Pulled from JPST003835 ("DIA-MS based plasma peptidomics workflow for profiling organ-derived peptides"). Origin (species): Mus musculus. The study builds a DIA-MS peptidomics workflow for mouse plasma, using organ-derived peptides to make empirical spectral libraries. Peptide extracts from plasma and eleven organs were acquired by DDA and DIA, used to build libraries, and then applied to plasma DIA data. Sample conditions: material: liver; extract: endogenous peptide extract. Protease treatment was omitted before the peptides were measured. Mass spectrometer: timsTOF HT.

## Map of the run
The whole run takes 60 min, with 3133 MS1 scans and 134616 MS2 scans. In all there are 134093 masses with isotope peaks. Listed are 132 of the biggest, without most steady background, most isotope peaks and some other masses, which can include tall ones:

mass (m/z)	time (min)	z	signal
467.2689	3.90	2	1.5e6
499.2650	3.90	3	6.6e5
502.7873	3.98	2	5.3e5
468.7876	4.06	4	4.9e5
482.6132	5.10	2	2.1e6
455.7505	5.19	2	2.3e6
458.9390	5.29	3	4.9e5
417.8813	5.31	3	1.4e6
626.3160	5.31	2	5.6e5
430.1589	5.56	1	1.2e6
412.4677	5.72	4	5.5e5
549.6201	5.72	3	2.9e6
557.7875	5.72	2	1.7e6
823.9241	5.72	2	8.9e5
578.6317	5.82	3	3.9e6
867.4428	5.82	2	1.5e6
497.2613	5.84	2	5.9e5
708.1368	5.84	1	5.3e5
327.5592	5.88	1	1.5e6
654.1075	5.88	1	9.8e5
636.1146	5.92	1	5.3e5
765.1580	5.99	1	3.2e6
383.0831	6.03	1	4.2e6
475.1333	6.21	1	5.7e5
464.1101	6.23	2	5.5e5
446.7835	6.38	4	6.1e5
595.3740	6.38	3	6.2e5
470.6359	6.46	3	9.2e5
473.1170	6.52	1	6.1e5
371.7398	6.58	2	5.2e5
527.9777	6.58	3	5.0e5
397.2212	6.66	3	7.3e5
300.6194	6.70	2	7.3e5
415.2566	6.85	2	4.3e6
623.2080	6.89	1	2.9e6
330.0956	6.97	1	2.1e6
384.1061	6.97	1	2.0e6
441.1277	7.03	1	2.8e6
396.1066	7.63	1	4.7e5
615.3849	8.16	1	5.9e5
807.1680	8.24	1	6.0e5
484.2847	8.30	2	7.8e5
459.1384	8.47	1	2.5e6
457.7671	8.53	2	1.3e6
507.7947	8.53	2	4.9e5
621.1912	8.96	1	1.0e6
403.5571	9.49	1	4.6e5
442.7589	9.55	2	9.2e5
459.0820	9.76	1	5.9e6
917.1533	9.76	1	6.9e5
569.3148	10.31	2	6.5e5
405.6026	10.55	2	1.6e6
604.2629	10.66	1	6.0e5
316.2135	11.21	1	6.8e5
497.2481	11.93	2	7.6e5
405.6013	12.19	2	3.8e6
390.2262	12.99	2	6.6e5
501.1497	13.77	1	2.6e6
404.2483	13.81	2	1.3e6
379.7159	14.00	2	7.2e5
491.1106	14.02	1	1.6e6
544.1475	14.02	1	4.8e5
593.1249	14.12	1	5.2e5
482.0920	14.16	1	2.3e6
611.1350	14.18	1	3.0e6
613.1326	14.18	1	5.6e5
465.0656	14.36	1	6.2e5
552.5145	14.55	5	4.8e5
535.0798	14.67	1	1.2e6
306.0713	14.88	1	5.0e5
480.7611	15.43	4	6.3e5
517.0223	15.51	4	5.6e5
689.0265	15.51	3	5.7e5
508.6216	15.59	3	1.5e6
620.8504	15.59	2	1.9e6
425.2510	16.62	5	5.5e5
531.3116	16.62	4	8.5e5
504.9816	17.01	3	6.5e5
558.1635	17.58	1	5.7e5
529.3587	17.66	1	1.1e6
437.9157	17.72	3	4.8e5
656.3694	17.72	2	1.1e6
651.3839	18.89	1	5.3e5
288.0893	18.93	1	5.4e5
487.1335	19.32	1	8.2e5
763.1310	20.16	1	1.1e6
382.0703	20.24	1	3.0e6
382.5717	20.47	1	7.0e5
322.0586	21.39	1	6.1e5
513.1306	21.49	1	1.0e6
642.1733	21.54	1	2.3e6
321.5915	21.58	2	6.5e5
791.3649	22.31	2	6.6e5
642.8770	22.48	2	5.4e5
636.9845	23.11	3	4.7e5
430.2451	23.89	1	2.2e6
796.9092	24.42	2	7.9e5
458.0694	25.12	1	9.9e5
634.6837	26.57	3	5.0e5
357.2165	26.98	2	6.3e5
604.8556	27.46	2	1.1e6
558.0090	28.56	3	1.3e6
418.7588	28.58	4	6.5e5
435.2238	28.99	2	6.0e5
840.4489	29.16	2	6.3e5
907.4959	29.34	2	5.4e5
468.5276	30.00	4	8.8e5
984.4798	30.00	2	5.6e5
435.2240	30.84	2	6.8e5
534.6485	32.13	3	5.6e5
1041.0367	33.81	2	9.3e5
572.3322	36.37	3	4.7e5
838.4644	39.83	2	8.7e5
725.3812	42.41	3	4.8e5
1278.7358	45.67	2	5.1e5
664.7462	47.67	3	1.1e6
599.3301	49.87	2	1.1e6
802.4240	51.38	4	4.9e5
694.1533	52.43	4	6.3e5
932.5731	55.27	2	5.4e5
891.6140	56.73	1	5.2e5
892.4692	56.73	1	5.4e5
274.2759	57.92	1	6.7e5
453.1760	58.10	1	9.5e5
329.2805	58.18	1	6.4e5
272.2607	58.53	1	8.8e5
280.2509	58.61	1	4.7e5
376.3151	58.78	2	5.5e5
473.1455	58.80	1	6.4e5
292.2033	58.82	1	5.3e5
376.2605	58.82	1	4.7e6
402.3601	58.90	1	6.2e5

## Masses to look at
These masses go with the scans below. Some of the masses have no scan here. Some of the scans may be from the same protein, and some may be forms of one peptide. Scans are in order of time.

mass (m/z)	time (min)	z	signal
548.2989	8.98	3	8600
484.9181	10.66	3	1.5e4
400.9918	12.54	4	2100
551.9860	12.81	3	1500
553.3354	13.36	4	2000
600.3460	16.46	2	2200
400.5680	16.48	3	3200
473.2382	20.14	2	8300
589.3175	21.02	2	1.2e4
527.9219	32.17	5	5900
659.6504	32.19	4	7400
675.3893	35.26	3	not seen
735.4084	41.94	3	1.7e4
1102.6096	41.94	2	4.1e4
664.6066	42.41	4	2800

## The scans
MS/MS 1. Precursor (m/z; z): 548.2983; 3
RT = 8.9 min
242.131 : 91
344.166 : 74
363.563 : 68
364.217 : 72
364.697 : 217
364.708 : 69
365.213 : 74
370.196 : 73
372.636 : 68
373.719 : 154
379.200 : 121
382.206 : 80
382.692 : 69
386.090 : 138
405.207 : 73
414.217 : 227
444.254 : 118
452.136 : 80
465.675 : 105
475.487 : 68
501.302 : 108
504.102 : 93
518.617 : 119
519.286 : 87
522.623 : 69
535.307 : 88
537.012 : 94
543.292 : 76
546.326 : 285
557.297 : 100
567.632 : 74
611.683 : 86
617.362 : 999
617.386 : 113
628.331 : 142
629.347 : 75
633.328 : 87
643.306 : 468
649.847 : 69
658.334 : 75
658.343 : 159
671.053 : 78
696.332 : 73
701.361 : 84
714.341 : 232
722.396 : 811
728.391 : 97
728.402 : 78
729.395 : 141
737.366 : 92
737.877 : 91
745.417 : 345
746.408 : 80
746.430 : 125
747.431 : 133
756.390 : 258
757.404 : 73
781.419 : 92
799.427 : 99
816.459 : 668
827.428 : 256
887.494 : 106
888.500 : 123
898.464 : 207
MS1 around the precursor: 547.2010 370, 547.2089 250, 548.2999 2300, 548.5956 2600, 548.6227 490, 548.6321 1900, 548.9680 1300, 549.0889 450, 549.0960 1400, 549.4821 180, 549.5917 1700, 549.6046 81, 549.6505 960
Possible peptides:
1. AQKEADLAAQAEAAKK, 0.99
Source protein: Large ribosomal subunit protein uL11m (Mrpl11, Q9CQF0)
Peaks accounted for: 617.36 [y6], 722.40 [y14^2], 816.46 [y8], 643.31 [b6], 745.42 [y7], 546.33 [y5], 756.39 [b7], 827.43 [b8], 414.22 [b8^2], 364.70 [y7-17^2], 898.46 [b9], 658.34 [y13^2], 444.25 [y9^2], 887.49 [y9], 799.43 [y8-17], 728.39 [y7-17]

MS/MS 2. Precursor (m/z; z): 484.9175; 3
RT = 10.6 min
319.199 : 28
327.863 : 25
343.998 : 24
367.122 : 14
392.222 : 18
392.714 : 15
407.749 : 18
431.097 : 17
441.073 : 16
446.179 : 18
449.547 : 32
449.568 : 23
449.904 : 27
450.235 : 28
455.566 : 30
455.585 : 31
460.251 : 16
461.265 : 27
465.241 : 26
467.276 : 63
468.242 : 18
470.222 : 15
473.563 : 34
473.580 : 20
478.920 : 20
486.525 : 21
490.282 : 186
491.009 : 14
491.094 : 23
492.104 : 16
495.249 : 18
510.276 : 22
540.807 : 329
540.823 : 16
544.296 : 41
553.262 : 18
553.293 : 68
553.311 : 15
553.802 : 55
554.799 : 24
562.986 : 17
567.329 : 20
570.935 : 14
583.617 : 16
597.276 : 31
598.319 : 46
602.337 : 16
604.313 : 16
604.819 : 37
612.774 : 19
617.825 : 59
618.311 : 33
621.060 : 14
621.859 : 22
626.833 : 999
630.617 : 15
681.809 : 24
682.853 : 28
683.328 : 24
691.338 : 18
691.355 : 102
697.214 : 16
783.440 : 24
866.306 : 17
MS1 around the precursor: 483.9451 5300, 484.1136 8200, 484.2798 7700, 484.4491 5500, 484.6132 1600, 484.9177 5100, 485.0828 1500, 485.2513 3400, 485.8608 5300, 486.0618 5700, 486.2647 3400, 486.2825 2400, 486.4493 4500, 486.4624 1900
Possible peptides:
1. AEGDTPVPHARRF, 0.99
Source protein: Nicotinate-nucleotide pyrophosphorylase [carboxylating] (Qprt, Q91X91)
Peaks accounted for: 626.83 [y11^2], 540.81 [y9^2], 490.28 [y8^2], 691.36 [y12^2], 617.83 [y11-18^2], 598.32 [y10^2], 618.31 [y11-17^2], 461.27 [y3-17], 783.44 [y6], 478.92 [parent-18^3], 392.22 [y6^2]

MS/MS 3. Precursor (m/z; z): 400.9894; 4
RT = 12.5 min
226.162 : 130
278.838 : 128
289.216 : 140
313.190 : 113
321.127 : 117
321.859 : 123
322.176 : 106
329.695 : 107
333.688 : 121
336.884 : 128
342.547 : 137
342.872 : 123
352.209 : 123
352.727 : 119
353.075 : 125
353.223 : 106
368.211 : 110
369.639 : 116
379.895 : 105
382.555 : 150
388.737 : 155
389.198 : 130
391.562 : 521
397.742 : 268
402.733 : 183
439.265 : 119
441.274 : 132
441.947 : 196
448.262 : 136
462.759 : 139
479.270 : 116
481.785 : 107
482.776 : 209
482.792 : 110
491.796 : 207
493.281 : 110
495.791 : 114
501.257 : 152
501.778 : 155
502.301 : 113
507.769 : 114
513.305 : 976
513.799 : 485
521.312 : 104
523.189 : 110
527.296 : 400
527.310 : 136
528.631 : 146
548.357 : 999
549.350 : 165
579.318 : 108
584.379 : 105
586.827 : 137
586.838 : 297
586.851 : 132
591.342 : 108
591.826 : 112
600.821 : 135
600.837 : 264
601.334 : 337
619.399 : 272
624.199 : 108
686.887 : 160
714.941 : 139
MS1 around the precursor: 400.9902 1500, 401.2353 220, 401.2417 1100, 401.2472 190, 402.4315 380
Possible peptides:
1. RQRQPKTSAFILR, 0.99
Source protein: Beta-glucuronidase (Gusb, P12265)
Peaks accounted for: 548.36 [y4], 527.30 [b9^2], 601.33 [b10^2+i], 619.40 [y5], 397.74 [b6^2], 600.84 [b10^2], 482.78 [b8-18^2], 388.74 [b6-18^2], 448.26 [b7^2], 441.27 [b3], 333.69 [b5^2], 439.27 [b7-18^2], 591.83 [b10-18^2]

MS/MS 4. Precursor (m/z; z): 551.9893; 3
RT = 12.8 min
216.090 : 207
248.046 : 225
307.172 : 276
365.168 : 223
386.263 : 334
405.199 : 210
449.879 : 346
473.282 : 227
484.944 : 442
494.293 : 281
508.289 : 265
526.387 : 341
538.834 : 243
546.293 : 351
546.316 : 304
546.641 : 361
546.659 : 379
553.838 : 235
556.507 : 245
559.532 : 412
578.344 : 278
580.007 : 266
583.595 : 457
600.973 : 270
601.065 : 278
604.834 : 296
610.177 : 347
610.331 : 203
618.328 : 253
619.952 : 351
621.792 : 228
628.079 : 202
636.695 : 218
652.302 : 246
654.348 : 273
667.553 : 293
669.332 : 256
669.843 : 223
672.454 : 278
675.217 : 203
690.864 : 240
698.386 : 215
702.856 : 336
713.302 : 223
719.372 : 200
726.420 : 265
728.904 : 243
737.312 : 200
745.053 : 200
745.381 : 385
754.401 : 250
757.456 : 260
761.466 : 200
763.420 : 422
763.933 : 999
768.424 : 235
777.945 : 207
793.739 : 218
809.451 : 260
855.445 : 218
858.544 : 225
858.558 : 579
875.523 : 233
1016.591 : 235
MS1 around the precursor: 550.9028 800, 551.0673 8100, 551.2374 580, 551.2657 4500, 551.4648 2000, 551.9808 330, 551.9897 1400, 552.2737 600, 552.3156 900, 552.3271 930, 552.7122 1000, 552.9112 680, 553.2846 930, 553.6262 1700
Possible peptides:
1. KSQYAAFSVGRKKAL, 0.90
Source protein: Complement C1q tumor necrosis factor-related protein 1 (C1qtnf1, Q9QXP7)
Peaks accounted for: 858.56 [y8], 763.42 [y14^2], 386.26 [y7^2], 546.32 [parent-17^3], 672.45 [y6], 726.42 [b13^2], 538.83 [y10^2]

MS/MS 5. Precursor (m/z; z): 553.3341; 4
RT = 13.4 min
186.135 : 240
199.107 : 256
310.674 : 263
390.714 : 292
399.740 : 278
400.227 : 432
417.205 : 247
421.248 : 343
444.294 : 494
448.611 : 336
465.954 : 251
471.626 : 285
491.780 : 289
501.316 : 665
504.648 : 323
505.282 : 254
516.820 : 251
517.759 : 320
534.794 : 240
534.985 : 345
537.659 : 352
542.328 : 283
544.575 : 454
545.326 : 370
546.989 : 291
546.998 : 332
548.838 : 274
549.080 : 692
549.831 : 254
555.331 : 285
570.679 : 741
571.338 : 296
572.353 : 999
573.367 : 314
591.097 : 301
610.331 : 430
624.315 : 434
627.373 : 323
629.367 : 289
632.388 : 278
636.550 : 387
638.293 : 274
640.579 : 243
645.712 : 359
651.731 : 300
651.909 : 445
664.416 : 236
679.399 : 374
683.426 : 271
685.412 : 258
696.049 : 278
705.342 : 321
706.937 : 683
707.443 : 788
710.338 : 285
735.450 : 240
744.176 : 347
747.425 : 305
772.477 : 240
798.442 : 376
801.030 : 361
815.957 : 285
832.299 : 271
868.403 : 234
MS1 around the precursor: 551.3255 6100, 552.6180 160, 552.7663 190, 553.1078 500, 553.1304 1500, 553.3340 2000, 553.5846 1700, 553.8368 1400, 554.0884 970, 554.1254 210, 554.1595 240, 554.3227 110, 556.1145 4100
Possible peptides:
1. [Acetyl]-SKLSRATRTLKKPEAGGVIR, 0.90
Source protein: Large ribosomal subunit protein uL11m (Mrpl11, Q9CQF0)
Peaks accounted for: 572.35 [y6], 707.44 [b12^2+i], 570.68 [b15^3], 549.08 [parent-17^4], 706.94 [b12^2], 501.32 [y5], 444.29 [y4], 798.44 [y8], 679.40 [b19^3], 651.73 [y18^3], 390.71 [y8-18^2], 546.99 [b14^3], 471.63 [b12^3], 555.33 [y6-17], 548.84 [parent-18^4], 685.41 [b6]

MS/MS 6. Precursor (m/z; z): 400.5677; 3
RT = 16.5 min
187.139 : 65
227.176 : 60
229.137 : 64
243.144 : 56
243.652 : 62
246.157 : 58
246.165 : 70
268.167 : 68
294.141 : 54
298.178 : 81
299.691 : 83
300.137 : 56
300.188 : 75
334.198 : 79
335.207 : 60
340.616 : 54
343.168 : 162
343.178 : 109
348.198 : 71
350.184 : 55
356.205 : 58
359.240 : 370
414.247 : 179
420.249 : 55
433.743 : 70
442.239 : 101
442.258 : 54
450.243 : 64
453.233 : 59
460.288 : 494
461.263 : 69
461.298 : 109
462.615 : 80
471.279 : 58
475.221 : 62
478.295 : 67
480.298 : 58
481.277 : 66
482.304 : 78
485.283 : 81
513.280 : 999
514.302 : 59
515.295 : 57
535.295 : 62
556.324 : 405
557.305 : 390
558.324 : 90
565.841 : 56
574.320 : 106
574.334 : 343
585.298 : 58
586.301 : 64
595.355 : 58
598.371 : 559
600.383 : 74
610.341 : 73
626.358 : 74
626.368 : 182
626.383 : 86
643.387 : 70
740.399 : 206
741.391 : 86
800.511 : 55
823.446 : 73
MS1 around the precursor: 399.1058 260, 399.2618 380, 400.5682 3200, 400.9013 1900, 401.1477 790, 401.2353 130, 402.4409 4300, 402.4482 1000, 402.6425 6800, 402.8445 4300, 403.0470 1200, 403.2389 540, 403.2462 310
Possible peptides:
1. GERVALNTLAR, 0.99
Source protein: Nicotinate-nucleotide pyrophosphorylase [carboxylating] (Qprt, Q91X91)
Peaks accounted for: 513.28 [b5], 598.37 [a6], 460.29 [y4], 556.32 [y5-18], 557.31 [y5-17], 359.24 [y3], 574.33 [y5], 740.40 [b7], 414.25 [a4], 343.17 [b3], 442.24 [b4], 485.28 [a5], 626.36 [b6], 823.45 [b8-18], 335.21 [y6-18^2], 246.16 [y2]

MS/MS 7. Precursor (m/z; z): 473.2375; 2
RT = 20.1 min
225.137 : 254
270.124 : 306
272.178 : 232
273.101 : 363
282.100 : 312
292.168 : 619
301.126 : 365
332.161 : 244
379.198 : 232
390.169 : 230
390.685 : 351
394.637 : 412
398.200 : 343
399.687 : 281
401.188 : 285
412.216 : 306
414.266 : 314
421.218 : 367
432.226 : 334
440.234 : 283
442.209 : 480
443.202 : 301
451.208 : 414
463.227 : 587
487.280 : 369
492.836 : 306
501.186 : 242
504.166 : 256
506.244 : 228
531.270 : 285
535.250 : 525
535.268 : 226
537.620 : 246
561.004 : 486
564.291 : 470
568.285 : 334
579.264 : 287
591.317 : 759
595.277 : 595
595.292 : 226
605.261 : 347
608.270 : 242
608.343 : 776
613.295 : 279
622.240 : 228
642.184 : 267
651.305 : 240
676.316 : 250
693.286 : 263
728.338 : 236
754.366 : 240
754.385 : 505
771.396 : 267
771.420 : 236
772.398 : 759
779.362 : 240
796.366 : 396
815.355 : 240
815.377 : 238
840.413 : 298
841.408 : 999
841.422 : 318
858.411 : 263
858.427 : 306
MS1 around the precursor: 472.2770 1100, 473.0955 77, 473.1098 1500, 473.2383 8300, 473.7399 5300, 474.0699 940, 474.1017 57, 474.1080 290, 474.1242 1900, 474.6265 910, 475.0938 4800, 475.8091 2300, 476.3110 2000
Possible peptides:
1. SSYKFNSL, 0.85
Source protein: Acyl-coenzyme A synthetase ACSM3, mitochondrial (Acsm3, Q3UNX5)
Peaks accounted for: 841.41 [y7-17], 608.34 [y5], 591.32 [y5-17], 463.23 [y4-17], 754.39 [y6-17], 796.37 [b7-18], 841.42 [y7-18+i], 858.43 [y7], 840.41 [y7-18], 613.30 [b5], 771.40 [y6], 379.20 [int. SYK], 595.29 [b5-18]

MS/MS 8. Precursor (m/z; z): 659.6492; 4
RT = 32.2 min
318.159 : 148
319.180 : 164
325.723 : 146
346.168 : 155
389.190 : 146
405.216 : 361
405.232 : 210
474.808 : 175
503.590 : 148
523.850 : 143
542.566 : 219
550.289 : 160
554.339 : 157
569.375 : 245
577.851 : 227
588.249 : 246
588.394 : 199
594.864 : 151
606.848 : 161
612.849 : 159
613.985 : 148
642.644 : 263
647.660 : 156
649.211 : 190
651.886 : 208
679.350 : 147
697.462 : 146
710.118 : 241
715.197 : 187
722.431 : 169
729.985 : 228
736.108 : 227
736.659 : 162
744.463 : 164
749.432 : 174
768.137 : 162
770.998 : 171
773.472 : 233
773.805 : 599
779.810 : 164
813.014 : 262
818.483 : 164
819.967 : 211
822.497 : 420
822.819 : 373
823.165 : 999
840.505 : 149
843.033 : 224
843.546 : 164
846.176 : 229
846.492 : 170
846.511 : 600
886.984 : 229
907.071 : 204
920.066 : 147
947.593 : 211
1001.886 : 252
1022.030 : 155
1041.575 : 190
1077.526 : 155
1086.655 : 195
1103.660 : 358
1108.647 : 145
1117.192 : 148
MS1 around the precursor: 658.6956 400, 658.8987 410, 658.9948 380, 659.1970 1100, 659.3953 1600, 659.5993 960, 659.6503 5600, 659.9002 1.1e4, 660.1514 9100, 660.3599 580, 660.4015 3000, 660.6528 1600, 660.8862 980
Possible peptides:
1. VAFSTFVAKPVGKEKVHLKPVLLQ, 0.90
Source protein: Acetyl-coenzyme A thioesterase (Acot12, Q9DBK0)
Peaks accounted for: 846.51 [y23^3+i], 773.81 [y21^3+i], 822.50 [y22^3], 405.22 [b4], 569.38 [y5], 773.47 [y21^3], 846.18 [y23^3], 843.03 [y15^2], 947.59 [y8], 907.07 [y16^2], 744.46 [y20^3], 697.46 [y6], 523.85 [y9^2]

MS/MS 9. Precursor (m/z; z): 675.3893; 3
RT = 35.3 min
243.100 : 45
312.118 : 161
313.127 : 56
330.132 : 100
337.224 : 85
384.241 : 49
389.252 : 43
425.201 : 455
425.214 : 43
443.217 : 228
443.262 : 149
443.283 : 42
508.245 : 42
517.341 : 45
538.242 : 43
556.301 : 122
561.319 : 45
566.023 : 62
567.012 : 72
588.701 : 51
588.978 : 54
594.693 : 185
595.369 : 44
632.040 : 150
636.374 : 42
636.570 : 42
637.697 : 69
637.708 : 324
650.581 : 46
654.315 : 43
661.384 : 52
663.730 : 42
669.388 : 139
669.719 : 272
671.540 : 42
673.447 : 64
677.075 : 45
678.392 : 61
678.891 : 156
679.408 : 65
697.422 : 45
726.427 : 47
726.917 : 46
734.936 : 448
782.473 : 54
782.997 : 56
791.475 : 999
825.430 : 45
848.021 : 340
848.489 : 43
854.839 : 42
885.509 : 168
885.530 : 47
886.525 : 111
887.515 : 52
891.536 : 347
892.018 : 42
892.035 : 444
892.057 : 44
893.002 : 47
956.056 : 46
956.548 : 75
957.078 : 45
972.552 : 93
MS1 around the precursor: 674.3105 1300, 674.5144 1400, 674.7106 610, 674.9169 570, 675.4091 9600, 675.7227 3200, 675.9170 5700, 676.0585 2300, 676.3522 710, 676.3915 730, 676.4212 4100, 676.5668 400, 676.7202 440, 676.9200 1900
Possible peptides:
1. [Acetyl]-AESIIIRVQSPDGVKRIT, 0.99
Source protein: Nuclear protein localization protein 4 homolog (Nploc4, P60670)
Peaks accounted for: 791.48 [y14^2], 425.20 [b4-18], 734.94 [y13^2], 892.04 [y16^2+i], 891.54 [y16^2], 848.02 [y15^2], 637.71 [y17^3], 669.72 [parent-17^3], 443.22 [b4], 594.69 [y16^3], 885.51 [y8], 312.12 [b3-18], 443.26 [y8^2], 669.39 [b6], 556.30 [b5], 330.13 [b3], 972.55 [y9], 337.22 [y6^2], 673.45 [y6], 678.39 [y12^2], 782.47 [y14-18^2], 887.52 [b16-18^2], 726.43 [y13-17^2], 956.06 [y17^2], 517.34 [y4], 561.32 [b10-18^2], 243.10 [b2], 389.25 [y3]

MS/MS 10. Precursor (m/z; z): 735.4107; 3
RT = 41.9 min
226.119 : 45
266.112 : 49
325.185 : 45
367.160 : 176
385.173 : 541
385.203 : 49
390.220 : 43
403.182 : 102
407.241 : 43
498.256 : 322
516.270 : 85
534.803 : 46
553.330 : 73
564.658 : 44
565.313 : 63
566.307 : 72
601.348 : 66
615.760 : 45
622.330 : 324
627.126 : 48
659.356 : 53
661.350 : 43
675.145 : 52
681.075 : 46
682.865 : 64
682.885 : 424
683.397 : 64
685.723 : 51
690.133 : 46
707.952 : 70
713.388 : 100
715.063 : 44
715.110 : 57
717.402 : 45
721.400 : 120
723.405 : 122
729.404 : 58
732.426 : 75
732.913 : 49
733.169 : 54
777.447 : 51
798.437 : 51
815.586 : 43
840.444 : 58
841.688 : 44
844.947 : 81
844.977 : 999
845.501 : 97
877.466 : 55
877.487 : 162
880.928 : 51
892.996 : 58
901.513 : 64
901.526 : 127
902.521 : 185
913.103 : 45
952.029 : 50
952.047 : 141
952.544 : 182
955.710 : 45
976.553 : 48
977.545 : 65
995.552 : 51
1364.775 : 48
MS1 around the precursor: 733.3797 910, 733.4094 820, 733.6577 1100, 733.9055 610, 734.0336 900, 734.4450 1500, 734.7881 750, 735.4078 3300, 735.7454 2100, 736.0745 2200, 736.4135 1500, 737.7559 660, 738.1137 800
Possible peptides:
1. [Acetyl]-ATSTLPQVPYKVGVVGYGRLG, 0.99
Source protein: Aspartate dehydrogenase domain-containing protein (Aspdh, Q9DCQ2)
Peaks accounted for: 844.98 [y16^2], 385.17 [b4-18], 682.89 [y13^2], 622.33 [y6], 498.26 [b5-18], 952.54 [y18^2+i], 877.49 [y9], 952.05 [y18^2], 901.53 [y17^2], 721.40 [y7], 403.18 [b4], 516.27 [b5], 732.43 [y14^2], 565.31 [y5], 893.00 [b17-18^2], 729.40 [parent-18^3], 840.44 [b8], 995.55 [y19^2], 976.55 [y10], 1364.78 [y13], 226.12 [int. PQ], 325.19 [int. PQV]

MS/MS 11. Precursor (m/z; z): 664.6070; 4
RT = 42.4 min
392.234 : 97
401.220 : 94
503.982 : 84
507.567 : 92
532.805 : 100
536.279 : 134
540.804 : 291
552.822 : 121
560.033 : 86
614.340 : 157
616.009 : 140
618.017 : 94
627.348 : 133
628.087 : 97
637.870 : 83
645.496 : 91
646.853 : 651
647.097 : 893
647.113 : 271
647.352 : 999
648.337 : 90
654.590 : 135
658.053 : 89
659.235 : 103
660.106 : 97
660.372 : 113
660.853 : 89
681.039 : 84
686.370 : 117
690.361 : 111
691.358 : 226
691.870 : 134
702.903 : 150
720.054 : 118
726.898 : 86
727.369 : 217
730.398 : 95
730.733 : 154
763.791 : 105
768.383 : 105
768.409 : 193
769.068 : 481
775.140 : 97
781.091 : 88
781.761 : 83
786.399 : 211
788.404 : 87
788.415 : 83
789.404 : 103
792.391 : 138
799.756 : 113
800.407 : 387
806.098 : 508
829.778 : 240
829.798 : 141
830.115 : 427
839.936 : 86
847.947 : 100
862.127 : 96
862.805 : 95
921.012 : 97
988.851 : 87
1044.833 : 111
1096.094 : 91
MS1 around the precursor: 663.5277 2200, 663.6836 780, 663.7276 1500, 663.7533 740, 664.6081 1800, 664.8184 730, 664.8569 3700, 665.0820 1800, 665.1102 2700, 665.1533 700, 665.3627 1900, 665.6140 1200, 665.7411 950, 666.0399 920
Possible peptides:
1. APALDFSLKLFAEGDTPVPHARRF, 0.90
Source protein: Nicotinate-nucleotide pyrophosphorylase [carboxylating] (Qprt, Q91X91)
Peaks accounted for: 646.85 [y23^4], 806.10 [y21^3], 830.12 [y22^3+i], 800.41 [y14^2], 540.80 [y9^2], 829.78 [y22^3], 691.36 [y12^2], 768.41 [y20^3], 614.34 [y16^3], 847.95 [y15-18^2], 660.11 [parent-18^4], 921.01 [y16^2], 862.13 [y23^3], 788.40 [b15^2], 681.04 [y18^3], 637.87 [b12^2]

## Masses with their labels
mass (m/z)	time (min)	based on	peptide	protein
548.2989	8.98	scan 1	AQKEADLAAQAEAAKK	Mrpl11
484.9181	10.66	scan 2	AEGDTPVPHARRF	Qprt
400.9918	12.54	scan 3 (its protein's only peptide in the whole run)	RQRQPKTSAFILR	Gusb (rests on one peptide)
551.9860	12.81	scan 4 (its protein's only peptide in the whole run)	KSQYAAFSVGRKKAL	C1qtnf1 (rests on one peptide)
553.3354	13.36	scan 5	[Acetyl]-SKLSRATRTLKKPEAGGVIR	Mrpl11
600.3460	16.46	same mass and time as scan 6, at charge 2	GERVALNTLAR	Qprt
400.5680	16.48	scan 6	GERVALNTLAR	Qprt
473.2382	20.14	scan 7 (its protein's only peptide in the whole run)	SSYKFNSL	Acsm3 (rests on one peptide)
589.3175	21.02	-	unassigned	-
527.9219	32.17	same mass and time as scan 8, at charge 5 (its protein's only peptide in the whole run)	VAFSTFVAKPVGKEKVHLKPVLLQ	Acot12 (rests on one peptide)
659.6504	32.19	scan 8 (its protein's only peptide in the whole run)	VAFSTFVAKPVGKEKVHLKPVLLQ	Acot12 (rests on one peptide)
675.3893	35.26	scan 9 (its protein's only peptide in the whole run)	[Acetyl]-AESIIIRVQSPDGVKRIT	Nploc4 (rests on one peptide)
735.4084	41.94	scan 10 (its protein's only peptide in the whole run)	[Acetyl]-ATSTLPQVPYKVGVVGYGRLG	Aspdh (rests on one peptide)
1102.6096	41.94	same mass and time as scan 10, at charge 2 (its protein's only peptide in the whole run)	[Acetyl]-ATSTLPQVPYKVGVVGYGRLG	Aspdh (rests on one peptide)
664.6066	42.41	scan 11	APALDFSLKLFAEGDTPVPHARRF	Qprt

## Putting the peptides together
- Scans 1 and 5: 2 peptides of Large ribosomal subunit protein uL11m (Mrpl11, Q9CQF0). These scans cover residues 2-21 and 177-192 of its 192 residues.
- Scans 2, 6 and 11: 3 peptides of Nicotinate-nucleotide pyrophosphorylase [carboxylating] (Qprt, Q91X91). These scans cover residues 100-110 and 276-299 of its 299 residues.